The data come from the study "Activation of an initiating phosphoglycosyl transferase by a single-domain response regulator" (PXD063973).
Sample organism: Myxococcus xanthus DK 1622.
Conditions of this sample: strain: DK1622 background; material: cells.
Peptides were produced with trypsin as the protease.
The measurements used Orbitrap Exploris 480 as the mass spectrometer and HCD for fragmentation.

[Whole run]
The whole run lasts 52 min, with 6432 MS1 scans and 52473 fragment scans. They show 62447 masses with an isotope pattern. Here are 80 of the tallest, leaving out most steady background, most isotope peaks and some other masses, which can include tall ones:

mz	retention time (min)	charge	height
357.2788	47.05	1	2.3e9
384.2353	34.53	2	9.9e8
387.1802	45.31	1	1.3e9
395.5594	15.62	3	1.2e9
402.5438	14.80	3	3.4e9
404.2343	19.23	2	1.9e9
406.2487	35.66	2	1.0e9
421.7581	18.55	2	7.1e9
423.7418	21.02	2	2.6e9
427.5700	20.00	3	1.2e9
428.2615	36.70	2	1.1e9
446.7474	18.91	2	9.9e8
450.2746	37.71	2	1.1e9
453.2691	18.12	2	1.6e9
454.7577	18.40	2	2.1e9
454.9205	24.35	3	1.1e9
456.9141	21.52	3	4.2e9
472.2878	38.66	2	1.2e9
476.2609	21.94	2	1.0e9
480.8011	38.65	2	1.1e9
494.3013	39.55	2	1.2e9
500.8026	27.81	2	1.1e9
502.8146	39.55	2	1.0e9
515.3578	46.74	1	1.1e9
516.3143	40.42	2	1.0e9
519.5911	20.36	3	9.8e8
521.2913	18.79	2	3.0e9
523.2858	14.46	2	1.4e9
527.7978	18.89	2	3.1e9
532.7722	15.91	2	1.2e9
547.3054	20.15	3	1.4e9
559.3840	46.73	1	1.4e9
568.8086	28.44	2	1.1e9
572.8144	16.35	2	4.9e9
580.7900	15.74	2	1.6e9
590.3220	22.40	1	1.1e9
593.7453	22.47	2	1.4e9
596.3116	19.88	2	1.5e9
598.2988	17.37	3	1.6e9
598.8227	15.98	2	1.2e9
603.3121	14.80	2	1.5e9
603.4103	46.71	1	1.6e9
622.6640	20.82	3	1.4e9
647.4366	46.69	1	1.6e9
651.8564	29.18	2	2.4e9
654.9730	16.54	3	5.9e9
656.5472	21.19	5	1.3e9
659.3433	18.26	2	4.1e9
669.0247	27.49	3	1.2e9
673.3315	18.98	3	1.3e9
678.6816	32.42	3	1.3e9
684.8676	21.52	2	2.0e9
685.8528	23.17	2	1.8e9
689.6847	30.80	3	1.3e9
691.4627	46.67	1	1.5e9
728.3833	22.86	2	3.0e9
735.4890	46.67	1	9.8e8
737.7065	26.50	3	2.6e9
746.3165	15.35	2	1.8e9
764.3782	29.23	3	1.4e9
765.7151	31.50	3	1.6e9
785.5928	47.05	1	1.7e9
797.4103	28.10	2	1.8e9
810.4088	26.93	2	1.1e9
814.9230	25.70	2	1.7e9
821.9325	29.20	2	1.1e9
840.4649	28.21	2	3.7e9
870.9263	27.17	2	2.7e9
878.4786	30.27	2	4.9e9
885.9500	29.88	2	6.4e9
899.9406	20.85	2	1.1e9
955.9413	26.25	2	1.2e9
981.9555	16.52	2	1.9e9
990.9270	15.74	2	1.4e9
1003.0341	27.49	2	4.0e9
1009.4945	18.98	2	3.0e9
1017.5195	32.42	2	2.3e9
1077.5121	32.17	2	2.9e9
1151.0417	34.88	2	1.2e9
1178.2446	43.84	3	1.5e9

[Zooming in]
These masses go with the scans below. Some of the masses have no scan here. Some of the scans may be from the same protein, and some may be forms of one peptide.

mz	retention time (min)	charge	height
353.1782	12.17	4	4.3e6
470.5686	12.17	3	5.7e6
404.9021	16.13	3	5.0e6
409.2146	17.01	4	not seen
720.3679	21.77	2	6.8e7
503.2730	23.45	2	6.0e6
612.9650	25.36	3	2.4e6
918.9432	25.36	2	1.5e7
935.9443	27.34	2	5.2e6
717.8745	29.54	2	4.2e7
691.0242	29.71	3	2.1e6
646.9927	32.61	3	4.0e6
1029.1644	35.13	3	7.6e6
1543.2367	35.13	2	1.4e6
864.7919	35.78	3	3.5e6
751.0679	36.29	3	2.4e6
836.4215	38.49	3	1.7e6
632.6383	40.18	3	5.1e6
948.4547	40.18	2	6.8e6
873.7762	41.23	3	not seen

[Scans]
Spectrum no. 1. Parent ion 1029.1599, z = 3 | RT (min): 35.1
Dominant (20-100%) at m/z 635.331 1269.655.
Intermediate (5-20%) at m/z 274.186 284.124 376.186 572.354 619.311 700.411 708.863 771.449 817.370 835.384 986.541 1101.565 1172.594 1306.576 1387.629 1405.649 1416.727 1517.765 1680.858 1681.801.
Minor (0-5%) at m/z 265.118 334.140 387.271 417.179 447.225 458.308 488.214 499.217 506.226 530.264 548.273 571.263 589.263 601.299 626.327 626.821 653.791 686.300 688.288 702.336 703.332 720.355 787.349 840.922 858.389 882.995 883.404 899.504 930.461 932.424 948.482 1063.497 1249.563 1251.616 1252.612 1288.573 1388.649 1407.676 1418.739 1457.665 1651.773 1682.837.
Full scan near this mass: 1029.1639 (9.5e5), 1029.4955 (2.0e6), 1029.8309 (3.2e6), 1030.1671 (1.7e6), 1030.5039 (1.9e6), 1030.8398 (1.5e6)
Proposed sequence: IDFATATDLDADGVYTFPADSQAQNALVR [confident]
Fragment ions:
* 265.118 = YT internal
* 274.186 = y2
* 284.124 = PAD internal
* 334.140 = DFA internal
* 376.186 = b3
* 387.271 = y3
* 447.225 = b4
* 458.308 = y4
* 499.217 = PADSQ internal
* 530.264 = b5-H2O
* 548.273 = b5
* 572.354 = y5
* 601.299 = b6-H2O
* 619.311 = b6
* 626.327 = y12-H2O(2+)
* 626.821 = y12-NH3(2+)
* 635.331 = y12(2+)
* 700.411 = y6
* 702.336 = b7-H2O
* 708.863 = y13(2+)
* 720.355 = b7
* 771.449 = y7
* 817.370 = b8-H2O
* 835.384 = b8
* 840.922 = y15(2+)
* 899.504 = y8
* 930.461 = b9-H2O
* 948.482 = b9
* 986.541 = y9
* 1063.497 = b10
* 1101.565 = y10
* 1172.594 = y11
* 1249.563 = b12
* 1252.612 = y12-NH3
* 1269.655 = y12
* 1288.573 = b13-H2O
* 1306.576 = b13
* 1387.629 = b14-H2O
* 1405.649 = b14
* 1416.727 = y13
* 1517.765 = y14
* 1651.773 = b16-H2O
* 1680.858 = y15

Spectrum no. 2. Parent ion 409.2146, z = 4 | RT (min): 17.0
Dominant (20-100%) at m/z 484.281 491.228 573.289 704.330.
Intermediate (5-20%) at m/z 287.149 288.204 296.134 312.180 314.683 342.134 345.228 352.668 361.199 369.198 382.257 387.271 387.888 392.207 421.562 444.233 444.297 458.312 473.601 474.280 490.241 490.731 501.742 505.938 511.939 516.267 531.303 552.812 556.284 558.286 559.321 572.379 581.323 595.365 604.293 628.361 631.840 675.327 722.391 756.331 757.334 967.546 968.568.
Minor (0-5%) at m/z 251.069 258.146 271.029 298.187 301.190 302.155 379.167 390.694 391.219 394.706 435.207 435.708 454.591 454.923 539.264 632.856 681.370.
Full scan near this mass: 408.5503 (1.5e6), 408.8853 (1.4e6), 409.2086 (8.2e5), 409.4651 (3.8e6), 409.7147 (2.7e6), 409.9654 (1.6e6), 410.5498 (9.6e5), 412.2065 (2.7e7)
Proposed sequence: TNGVTGHPFQHALVR [probable]
Fragment ions:
* 258.146 = GVT internal
* 296.134 = TGH internal
* 298.187 = y5(2+)
* 387.271 = y3
* 387.888 = y10(3+)
* 421.562 = y11(3+)
* 454.591 = y12(3+)
* 454.923 = y12(3+) iso1
* 458.312 = y4
* 473.601 = y13(3+)
* 484.281 = y8(2+)
* 552.812 = y9(2+)
* 581.323 = y10(2+)
* 595.365 = y5
* 631.840 = y11(2+)
* 681.370 = y12(2+)
* 967.546 = y8

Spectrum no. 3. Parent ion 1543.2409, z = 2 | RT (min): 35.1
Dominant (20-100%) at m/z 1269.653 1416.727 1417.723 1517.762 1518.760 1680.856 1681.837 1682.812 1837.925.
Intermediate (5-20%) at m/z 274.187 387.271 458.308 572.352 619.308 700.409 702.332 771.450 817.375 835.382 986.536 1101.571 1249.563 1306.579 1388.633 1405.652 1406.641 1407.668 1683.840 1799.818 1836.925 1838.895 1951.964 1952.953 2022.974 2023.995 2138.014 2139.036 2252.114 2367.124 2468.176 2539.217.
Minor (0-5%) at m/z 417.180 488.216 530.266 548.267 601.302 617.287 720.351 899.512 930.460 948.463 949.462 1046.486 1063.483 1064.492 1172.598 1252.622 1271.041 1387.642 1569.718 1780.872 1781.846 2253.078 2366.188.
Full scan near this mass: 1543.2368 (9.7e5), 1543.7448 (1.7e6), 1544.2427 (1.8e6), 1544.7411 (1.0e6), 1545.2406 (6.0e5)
The same neutral mass as scan 1, in a different charge state and at about the same time. Shared peaks include scan 1's y8, y9, y10, y11, y12, y13, y14 and y15.
Proposed sequence: IDFATATDLDADGVYTFPADSQAQNALVR [confident]
Fragment ions:
* 274.187 = y2
* 387.271 = y3
* 458.308 = y4
* 530.266 = b5-H2O
* 548.267 = b5
* 572.352 = y5
* 601.302 = b6-H2O
* 619.308 = b6
* 700.409 = y6
* 702.332 = b7-H2O
* 720.351 = b7
* 771.450 = y7
* 817.375 = b8-H2O
* 835.382 = b8
* 899.512 = y8
* 930.460 = b9-H2O
* 948.463 = b9
* 949.462 = b9 iso1
* 986.536 = y9
* 1063.483 = b10
* 1064.492 = b10 iso1
* 1101.571 = y10
* 1172.598 = y11
* 1249.563 = b12
* 1252.622 = y12-NH3
* 1269.653 = y12
* 1306.579 = b13
* 1387.642 = b14-H2O
* 1405.652 = b14
* 1416.727 = y13
* 1417.723 = y13 iso1
* 1517.762 = y14
* 1518.760 = y14 iso1
* 1680.856 = y15
* 1836.925 = y17
* 1837.925 = y17 iso1
* 1951.964 = y18
* 2022.974 = y19
* 2138.014 = y20

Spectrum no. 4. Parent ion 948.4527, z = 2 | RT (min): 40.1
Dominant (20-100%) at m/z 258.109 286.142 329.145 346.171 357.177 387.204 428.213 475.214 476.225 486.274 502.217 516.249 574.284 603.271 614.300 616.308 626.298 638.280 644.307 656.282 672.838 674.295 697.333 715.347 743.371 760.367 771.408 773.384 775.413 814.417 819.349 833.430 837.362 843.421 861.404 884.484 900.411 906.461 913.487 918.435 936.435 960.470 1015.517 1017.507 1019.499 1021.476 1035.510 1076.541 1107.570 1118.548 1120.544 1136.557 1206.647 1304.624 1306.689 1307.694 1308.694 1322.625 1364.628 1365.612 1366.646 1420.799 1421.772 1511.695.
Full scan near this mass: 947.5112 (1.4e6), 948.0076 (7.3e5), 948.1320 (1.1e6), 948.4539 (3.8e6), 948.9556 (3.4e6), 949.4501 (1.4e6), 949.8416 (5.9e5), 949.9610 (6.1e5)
Proposed sequence: GVEDTTAYVVTWVEGAAQ [confident]
Fragment ions:
* 258.109 = EGA internal
* 286.142 = b3
* 329.145 = y4-NH3
* 346.171 = y4
* 357.177 = VEGA internal
* 387.204 = VTW internal
* 475.214 = y5
* 486.274 = VVTW internal
* 502.217 = b5
* 516.249 = TWVE internal
* 574.284 = y6
* 603.271 = b6
* 656.282 = b7-H2O
* 674.295 = b7
* 760.367 = y7
* 819.349 = b8-H2O
* 837.362 = b8
* 861.404 = y8
* 918.435 = b9-H2O
* 936.435 = b9
* 960.470 = y9
* 1017.507 = b10-H2O
* 1035.510 = b10
* 1118.548 = b11-H2O
* 1136.557 = b11
* 1304.624 = b12-H2O
* 1322.625 = b12

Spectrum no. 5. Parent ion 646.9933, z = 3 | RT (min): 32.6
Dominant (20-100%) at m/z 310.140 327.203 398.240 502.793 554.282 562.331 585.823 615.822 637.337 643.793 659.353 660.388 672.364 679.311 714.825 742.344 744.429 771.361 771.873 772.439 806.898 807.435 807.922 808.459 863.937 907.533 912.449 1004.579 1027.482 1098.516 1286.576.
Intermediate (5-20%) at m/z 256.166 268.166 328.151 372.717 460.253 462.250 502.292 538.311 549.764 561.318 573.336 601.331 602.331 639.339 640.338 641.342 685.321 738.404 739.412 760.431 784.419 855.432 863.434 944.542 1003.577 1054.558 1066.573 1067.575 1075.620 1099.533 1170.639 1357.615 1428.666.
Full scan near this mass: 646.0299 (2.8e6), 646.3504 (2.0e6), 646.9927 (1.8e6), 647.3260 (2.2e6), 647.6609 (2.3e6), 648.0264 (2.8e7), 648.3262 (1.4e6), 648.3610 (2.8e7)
Proposed sequence: NVIAIAAGMADGLGMGHNAR [confident]
Fragment ions:
* 256.166 = AIA internal
* 327.203 = b3
* 398.240 = b4
* 549.764 = y11(2+)
* 554.282 = y5
* 643.793 = y13(2+)
* 679.311 = y14(2+)
* 685.321 = y6
* 714.825 = y15(2+)
* 742.344 = y7
* 806.898 = y17(2+)
* 855.432 = y8
* 863.434 = y18(2+)
* 863.937 = y18(2+) iso1
* 912.449 = y9
* 1027.482 = y10
* 1098.516 = y11
* 1286.576 = y13
* 1357.615 = y14
* 1428.666 = y15
Further peaks fit a co-eluting peptide: TDAPVFVVMGVR (2+), giving y4 462.250, y5 561.318, y6 660.388, y9 1003.577

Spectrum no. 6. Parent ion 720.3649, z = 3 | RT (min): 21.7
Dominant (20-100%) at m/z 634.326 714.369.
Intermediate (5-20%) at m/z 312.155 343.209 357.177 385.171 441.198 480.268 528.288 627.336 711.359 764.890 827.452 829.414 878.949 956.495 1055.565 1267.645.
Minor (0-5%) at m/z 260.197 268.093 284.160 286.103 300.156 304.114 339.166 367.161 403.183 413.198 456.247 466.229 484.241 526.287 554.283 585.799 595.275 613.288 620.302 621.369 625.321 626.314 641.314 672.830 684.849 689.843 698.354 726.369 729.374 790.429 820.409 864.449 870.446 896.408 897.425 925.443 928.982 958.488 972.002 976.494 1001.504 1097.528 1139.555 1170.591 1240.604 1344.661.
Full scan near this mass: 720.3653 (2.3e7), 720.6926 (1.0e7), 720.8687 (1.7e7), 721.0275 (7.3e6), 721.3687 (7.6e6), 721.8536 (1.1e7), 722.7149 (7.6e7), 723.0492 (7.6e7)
Proposed sequence: ESSVVEAINTQHENPTYLK [probable]
Fragment ions:
* 260.197 = y2
* 286.103 = b3-H2O
* 300.156 = VEA internal
* 304.114 = b3
* 385.171 = b4-H2O
* 403.183 = b4
* 484.241 = b5-H2O
* 613.288 = b6-H2O
* 621.369 = y5
* 672.830 = y11(2+)
* 729.374 = y12(2+)
* 764.890 = y13(2+)
* 820.409 = y14-H2O(2+)
* 829.414 = y14(2+)
* 864.449 = y7
* 870.446 = y15-NH3(2+)
* 878.949 = y15(2+)
* 972.002 = y17(2+)
* 1001.504 = y8
* 1344.661 = y11
Further peaks fit a co-eluting peptide: ATPDVEISFHPAR (2+), giving y3 343.209, y4 480.268, y5 627.336, y6 714.369, b7 726.369, y7 827.452, y8 956.495, y9 1055.565, b10 1097.528, y10 1170.591, y11 1267.645

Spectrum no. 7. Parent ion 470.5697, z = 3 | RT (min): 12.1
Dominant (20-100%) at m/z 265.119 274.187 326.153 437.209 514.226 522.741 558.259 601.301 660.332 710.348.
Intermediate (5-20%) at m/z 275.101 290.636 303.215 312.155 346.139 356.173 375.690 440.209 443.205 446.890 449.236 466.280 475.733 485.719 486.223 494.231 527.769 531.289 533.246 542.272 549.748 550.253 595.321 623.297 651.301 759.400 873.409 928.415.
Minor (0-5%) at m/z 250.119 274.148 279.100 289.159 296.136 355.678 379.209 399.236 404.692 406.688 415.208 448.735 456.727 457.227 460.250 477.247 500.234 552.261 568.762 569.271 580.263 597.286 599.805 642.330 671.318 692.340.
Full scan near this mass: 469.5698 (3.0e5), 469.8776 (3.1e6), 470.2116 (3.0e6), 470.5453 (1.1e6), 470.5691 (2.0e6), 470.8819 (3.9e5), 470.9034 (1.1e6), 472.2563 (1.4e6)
Proposed sequence: AHFTGHVEAADVR [confident]
Fragment ions:
* 274.187 = y2
* 296.136 = TGH internal
* 326.153 = b6(2+)
* 356.173 = b3
* 375.690 = b7(2+)
* 440.209 = b8(2+)
* 443.205 = HFTG internal
* 446.890 = y12(3+)
* 448.735 = y8(2+)
* 457.227 = b4
* 460.250 = y4
* 475.733 = b9(2+)
* 477.247 = y9(2+)
* 527.769 = y10(2+)
* 531.289 = y5
* 568.762 = b11(2+)
* 601.301 = y11(2+)
* 642.330 = y6-H2O
* 651.301 = b6
* 660.332 = y6
* 759.400 = y7
Further peaks fit a co-eluting peptide: EYAGNYDEYKR (3+), giving y2 303.215, y3 466.280, y4 595.321, y5 710.348, y6 873.409

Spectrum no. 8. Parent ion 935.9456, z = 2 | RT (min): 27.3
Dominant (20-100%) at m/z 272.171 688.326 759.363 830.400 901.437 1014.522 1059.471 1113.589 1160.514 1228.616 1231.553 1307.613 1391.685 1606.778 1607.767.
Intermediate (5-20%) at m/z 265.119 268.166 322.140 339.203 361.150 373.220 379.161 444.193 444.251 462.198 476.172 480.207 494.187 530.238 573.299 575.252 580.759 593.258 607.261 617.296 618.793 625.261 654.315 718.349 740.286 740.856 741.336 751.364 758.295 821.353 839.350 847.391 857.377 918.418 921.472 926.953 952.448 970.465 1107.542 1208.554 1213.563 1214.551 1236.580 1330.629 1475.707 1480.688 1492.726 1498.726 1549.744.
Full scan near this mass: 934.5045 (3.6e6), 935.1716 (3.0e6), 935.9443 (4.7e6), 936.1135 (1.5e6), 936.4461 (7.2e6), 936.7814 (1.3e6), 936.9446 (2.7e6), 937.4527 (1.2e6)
Proposed sequence: TYGGTYDVLAAADEATPR [confident]
Fragment ions:
* 265.119 = b2
* 272.171 = y2
* 322.140 = b3
* 361.150 = b4-H2O
* 373.220 = y3
* 379.161 = b4
* 462.198 = b5-H2O
* 480.207 = b5
* 573.299 = y5
* 625.261 = b6-H2O
* 688.326 = y6
* 740.286 = b7-H2O
* 758.295 = b7
* 759.363 = y7
* 830.400 = y8
* 839.350 = b8-H2O
* 901.437 = y9
* 952.448 = b9-H2O
* 1014.522 = y10
* 1113.589 = y11
* 1228.616 = y12
* 1391.685 = y13
* 1475.707 = y14-NH3
* 1492.726 = y14
* 1549.744 = y15
* 1606.778 = y16

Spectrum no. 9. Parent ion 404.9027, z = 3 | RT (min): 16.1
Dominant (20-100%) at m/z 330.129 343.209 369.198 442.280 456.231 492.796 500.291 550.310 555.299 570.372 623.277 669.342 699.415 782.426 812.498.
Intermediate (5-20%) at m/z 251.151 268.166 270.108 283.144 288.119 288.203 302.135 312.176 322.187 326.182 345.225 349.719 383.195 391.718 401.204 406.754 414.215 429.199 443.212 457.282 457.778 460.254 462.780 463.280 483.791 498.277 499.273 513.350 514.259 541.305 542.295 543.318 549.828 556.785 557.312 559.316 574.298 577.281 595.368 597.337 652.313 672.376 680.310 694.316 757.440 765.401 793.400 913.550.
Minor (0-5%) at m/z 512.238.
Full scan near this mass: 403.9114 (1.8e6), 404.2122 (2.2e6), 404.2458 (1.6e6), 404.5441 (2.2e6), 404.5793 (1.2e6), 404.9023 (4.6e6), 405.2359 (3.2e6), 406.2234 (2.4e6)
Proposed sequence: LDATLEKVPAR [confident]
Fragment ions:
* 268.166 = VPA internal
* 270.108 = DAT-H2O internal
* 288.119 = DAT internal
* 326.182 = y3-NH3
* 343.209 = y3
* 383.195 = b4-H2O
* 401.204 = b4
* 406.754 = y7(2+)
* 442.280 = y4
* 457.282 = y8(2+)
* 483.791 = y9-H2O(2+)
* 492.796 = y9(2+)
* 541.305 = y10-H2O(2+)
* 550.310 = y10(2+)
* 570.372 = y5
* 699.415 = y6
* 812.498 = y7
* 913.550 = y8
Further peaks fit a co-eluting peptide: VDDVLNVSGHR (3+), giving y2 312.176, b3 330.129, y3 369.198, b4 429.199, y4 456.231, y5 555.299, y6 669.342, y7 782.426

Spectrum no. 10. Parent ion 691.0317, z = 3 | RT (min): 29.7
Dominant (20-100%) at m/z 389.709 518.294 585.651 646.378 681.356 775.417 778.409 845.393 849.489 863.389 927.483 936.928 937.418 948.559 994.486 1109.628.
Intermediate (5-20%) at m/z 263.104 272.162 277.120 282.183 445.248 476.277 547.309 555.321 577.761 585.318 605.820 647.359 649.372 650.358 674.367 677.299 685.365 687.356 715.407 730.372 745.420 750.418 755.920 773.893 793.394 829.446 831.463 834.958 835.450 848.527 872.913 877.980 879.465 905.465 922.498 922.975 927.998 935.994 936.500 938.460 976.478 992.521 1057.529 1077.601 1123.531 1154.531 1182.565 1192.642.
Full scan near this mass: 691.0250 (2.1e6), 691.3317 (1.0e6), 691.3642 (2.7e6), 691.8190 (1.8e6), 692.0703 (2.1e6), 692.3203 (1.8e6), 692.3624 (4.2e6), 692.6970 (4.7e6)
Proposed sequence: TVAILHDVVEDTPYTLER [confident]
Fragment ions:
* 272.162 = b3
* 389.709 = y6(2+)
* 518.294 = y4
* 681.356 = y5
* 685.365 = precursor-NH3(3+)
* 750.418 = b7
* 778.409 = y6
* 831.463 = b8-H2O
* 849.489 = b8
* 879.465 = y7
* 927.483 = y16-NH3(2+)
* 935.994 = y16(2+)
* 936.500 = y16(2+) iso1
* 948.559 = b9
* 976.478 = y8-H2O
* 994.486 = y8
* 1077.601 = b10
* 1123.531 = y9
* 1192.642 = b11
Further peaks fit a co-eluting peptide: MKDQAIVC[+57.0215]NIGHFDNEIEVASLEK (4+), giving y4 476.277, y5 547.309, y6 646.378, b6 687.356

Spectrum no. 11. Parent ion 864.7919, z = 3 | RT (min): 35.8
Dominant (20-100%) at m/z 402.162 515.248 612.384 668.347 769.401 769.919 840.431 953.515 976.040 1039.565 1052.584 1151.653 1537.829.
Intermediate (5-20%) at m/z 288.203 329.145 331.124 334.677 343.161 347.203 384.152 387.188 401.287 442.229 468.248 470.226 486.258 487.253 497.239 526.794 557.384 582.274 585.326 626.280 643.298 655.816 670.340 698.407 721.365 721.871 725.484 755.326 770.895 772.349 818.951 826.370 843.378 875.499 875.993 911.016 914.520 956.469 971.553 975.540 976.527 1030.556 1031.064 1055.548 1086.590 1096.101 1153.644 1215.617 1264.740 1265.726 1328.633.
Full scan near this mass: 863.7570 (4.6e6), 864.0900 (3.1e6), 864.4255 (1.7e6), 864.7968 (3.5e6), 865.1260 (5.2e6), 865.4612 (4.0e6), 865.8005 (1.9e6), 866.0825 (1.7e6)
Proposed sequence: ATNDLQEALVGSELVVLATPSHATR [confident]
Fragment ions:
* 329.145 = QEA internal
* 331.124 = TND internal
* 334.677 = y6(2+)
* 343.161 = NDL internal
* 347.203 = y3
* 384.152 = b4-H2O
* 387.188 = GSEL internal
* 402.162 = b4
* 442.229 = LQEA internal
* 487.253 = a5
* 497.239 = b5-H2O
* 515.248 = b5
* 526.794 = y10(2+)
* 626.280 = b6-NH3
* 643.298 = b6
* 668.347 = y6
* 755.326 = b7-NH3
* 769.401 = y7
* 772.349 = b7
* 818.951 = y16(2+)
* 826.370 = b8-NH3
* 840.431 = y8
* 843.378 = b8
* 875.499 = y17(2+)
* 875.993 = y17(2+) iso1
* 911.016 = y18(2+)
* 953.515 = y9
* 956.469 = b9
* 975.540 = y19(2+)
* 976.040 = y19(2+) iso1
* 1030.556 = y20-H2O(2+)
* 1031.064 = y20-NH3(2+)
* 1039.565 = y20(2+)
* 1052.584 = y10
* 1055.548 = b10
* 1096.101 = y21(2+)
* 1151.653 = y11
* 1264.740 = y12
* 1328.633 = b13
* 1537.829 = y15

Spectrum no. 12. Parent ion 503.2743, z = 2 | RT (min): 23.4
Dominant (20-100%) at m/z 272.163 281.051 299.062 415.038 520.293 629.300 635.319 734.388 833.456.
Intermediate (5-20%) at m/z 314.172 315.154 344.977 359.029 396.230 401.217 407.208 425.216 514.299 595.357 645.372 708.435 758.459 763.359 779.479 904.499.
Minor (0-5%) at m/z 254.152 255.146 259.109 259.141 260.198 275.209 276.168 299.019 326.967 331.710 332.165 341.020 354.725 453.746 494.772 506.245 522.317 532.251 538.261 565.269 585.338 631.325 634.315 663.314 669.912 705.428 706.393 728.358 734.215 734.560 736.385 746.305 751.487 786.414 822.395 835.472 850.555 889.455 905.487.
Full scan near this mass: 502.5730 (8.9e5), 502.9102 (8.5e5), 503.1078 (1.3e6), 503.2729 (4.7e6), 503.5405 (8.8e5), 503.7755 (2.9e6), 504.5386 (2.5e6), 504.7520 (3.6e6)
Proposed sequence: TAVVDLMTR [confident]
Fragment ions:
* 254.152 = b3-H2O
* 259.141 = y2-NH3
* 272.163 = b3
* 276.168 = y2
* 314.172 = VVD internal
* 407.208 = y3
* 520.293 = y4
* 635.319 = y5
* 734.388 = y6
* 833.456 = y7
* 904.499 = y8

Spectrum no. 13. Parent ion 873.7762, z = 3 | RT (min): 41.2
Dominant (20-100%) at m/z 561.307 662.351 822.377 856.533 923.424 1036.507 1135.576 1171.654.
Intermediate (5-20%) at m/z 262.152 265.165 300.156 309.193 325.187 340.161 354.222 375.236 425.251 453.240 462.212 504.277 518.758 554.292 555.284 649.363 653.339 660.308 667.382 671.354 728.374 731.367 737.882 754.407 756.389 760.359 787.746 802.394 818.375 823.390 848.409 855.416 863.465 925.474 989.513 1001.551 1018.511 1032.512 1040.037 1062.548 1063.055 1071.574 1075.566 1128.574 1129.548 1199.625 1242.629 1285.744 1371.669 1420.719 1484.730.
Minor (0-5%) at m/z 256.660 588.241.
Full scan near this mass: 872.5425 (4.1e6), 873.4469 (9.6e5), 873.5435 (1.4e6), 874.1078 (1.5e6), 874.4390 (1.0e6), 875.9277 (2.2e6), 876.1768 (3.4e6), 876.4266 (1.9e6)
Proposed sequence: GANPLTLSGLSGMGDLVLTC[+57.0215]TGELSR [confident]
Fragment ions:
* 262.152 = y2
* 300.156 = GEL internal
* 325.187 = NPL internal
* 340.161 = b4
* 375.236 = y3
* 425.251 = a5
* 453.240 = b5
* 462.212 = y8(2+)
* 504.277 = y4
* 518.758 = y9(2+)
* 554.292 = b6
* 561.307 = y5
* 649.363 = b7-H2O
* 662.351 = y6
* 667.382 = b7
* 754.407 = b8
* 822.377 = y7
* 848.409 = y16(2+)
* 923.424 = y8
* 1018.511 = y9-H2O
* 1036.507 = y9
* 1135.576 = y10
* 1199.625 = b13
* 1371.669 = b15
* 1420.719 = y13
* 1484.730 = b16

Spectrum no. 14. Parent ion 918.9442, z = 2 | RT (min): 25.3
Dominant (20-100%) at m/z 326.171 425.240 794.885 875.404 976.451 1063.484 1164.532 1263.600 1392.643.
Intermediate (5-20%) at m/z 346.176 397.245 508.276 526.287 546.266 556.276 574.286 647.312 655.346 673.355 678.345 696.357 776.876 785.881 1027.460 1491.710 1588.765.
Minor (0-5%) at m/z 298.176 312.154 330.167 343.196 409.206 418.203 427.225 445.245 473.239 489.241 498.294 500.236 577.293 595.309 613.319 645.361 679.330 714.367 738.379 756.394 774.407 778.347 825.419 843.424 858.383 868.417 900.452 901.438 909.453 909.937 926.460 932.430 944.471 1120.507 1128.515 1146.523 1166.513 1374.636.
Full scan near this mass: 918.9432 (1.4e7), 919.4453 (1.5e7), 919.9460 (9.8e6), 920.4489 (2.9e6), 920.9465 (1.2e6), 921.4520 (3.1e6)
Proposed sequence: TFPVEVTSTPMTGANER [confident]
Fragment ions:
* 312.154 = EVT-H2O internal
* 326.171 = PVE internal
* 330.167 = EVT internal
* 346.176 = b3
* 418.203 = y3
* 425.240 = PVEV internal
* 445.245 = b4
* 473.239 = FPVE internal
* 489.241 = y4
* 526.287 = PVEVT internal
* 546.266 = y5
* 556.276 = b5-H2O
* 574.286 = b5
* 613.319 = PVEVTS internal
* 645.361 = a6
* 647.312 = y6
* 655.346 = b6-H2O
* 673.355 = b6
* 756.394 = b7-H2O
* 774.407 = b7
* 778.347 = y7
* 785.881 = y15-H2O(2+)
* 794.885 = y15(2+)
* 843.424 = b8-H2O
* 858.383 = y8-NH3
* 868.417 = y16(2+)
* 875.404 = y8
* 909.937 = precursor-H2O(2+)
* 944.471 = b9-H2O
* 976.451 = y9
* 1063.484 = y10
* 1146.523 = y11-H2O
* 1164.532 = y11
* 1263.600 = y12
* 1374.636 = y13-H2O
* 1392.643 = y13
* 1491.710 = y14
* 1588.765 = y15

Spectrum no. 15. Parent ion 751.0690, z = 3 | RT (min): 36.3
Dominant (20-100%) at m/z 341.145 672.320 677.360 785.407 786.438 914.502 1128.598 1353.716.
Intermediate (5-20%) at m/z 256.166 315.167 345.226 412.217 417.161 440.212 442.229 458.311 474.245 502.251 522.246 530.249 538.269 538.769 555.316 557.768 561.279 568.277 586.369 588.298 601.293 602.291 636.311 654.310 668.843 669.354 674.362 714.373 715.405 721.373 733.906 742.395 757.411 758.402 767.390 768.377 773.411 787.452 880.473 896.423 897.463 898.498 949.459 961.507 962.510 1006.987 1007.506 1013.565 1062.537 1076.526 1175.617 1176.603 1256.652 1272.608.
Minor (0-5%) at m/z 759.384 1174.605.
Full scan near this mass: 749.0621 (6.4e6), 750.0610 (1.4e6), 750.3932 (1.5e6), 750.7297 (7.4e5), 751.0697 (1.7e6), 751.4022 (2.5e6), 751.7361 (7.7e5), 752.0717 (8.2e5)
Proposed sequence: TEEGIAALIPQDVQAEQLIGR [confident]
Fragment ions:
* 256.166 = IAA internal
* 341.145 = PQD internal
* 345.226 = y3
* 417.161 = b4
* 440.212 = PQDV internal
* 442.229 = AEQL internal
* 458.311 = y4
* 502.251 = a5
* 530.249 = b5
* 568.277 = PQDVQ internal
* 586.369 = y5
* 601.293 = b6
* 654.310 = b7-H2O
* 668.843 = y12-NH3(2+)
* 672.320 = b7
* 677.360 = y12(2+)
* 715.405 = y6
* 733.906 = y13(2+)
* 757.411 = a8
* 767.390 = b8-H2O
* 785.407 = b8
* 786.438 = y7
* 880.473 = b9-H2O
* 897.463 = y8-NH3
* 898.498 = b9
* 914.502 = y8
* 1013.565 = y9
* 1128.598 = y10
* 1256.652 = y11
* 1353.716 = y12
Further peaks fit a co-eluting peptide: VGDPQQHALEVLSTVLSGQGGR (3+), giving y5 474.245, y6 561.279, y7 674.362, y10 961.507

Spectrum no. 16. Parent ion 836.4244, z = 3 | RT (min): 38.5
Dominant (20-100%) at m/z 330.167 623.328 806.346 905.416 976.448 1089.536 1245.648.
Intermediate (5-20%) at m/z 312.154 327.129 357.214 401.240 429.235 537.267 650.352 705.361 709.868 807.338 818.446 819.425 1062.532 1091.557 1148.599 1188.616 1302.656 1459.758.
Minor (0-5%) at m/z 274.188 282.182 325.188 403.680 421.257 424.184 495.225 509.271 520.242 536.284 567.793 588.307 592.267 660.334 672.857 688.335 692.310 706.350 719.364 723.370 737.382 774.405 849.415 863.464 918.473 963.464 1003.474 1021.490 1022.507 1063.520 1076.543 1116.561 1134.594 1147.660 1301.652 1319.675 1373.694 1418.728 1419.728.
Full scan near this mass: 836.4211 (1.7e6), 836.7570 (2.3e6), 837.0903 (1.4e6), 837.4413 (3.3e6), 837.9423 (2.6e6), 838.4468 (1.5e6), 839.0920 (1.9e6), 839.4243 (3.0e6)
Proposed sequence: GSVIGSGSFGTALANVLAVNC[+57.0215]EEVR [probable]
Fragment ions:
* 274.188 = y2
* 357.214 = b4
* 403.680 = y6(2+)
* 692.310 = y5
* 806.346 = y6
* 849.415 = b10
* 905.416 = y7
* 976.448 = y8
* 1003.474 = b12-H2O
* 1021.490 = b12
* 1089.536 = y9
* 1116.561 = b13-H2O
* 1134.594 = b13
* 1188.616 = y10
* 1301.652 = b15-H2O
* 1302.656 = y11
* 1319.675 = b15
* 1373.694 = y12
* 1418.728 = b16
* 1419.728 = b16 iso1

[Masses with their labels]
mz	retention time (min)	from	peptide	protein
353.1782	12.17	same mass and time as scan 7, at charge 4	AHFTGHVEAADVR	Uncharacterized protein (Q1DBE2)
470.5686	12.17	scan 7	AHFTGHVEAADVR	Uncharacterized protein (Q1DBE2)
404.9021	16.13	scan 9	LDATLEKVPAR	PEGA domain-containing protein (Q1D3L6)
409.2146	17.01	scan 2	TNGVTGHPFQHALVR	Uncharacterized protein (Q1DBE2)
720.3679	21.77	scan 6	ESSVVEAINTQHENPTYLK	gpsA
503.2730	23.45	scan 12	TAVVDLMTR	gpsA
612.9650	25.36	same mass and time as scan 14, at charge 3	TFPVEVTSTPMTGANER	Lipoprotein (Q1CVX8)
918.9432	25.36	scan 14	TFPVEVTSTPMTGANER	Lipoprotein (Q1CVX8)
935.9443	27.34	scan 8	TYGGTYDVLAAADEATPR	Uncharacterized protein (Q1DBE2)
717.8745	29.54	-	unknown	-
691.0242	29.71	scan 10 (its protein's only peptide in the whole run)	TVAILHDVVEDTPYTLER	GTP pyrophosphokinase (Q1DCK2) (rests on one peptide)
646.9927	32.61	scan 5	NVIAIAAGMADGLGMGHNAR	gpsA
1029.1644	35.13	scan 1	IDFATATDLDADGVYTFPADSQAQNALVR	Lipoprotein (Q1CVX8)
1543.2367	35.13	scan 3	IDFATATDLDADGVYTFPADSQAQNALVR	Lipoprotein (Q1CVX8)
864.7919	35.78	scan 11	ATNDLQEALVGSELVVLATPSHATR	gpsA
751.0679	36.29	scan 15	TEEGIAALIPQDVQAEQLIGR	PEGA domain-containing protein (Q1D3L6)
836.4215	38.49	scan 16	GSVIGSGSFGTALANVLAVNC[+57.0215]EEVR	gpsA
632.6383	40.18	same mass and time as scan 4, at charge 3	GVEDTTAYVVTWVEGAAQ	Lipoprotein (Q1CVX8)
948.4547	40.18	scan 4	GVEDTTAYVVTWVEGAAQ	Lipoprotein (Q1CVX8)
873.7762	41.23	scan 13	GANPLTLSGLSGMGDLVLTC[+57.0215]TGELSR	gpsA

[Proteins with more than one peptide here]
- Scans 1, 3, 4 and 14: 3 peptides of Lipoprotein (MXAN_7332, Q1CVX8). These scans cover residues 31-47 and 206-252 of its 252 residues.
- Scans 2, 7 and 8: 3 peptides of Uncharacterized protein (MXAN_1783, Q1DBE2). These scans cover residues 185-230 of its 252 residues.
- Scans 5, 6, 11, 12, 13 and 16: 6 peptides of Glycerol-3-phosphate dehydrogenase [NAD(P)+] (gpsA, Q1DCL2). These scans cover residues 3-27, 32-50, 60-84, 192-211, 230-255 and 318-326 of its 335 residues.
- Scans 9 and 15: 2 peptides of PEGA domain-containing protein (MXAN_4589, Q1D3L6). These scans cover residues 128-148 and 299-309 of its 593 residues.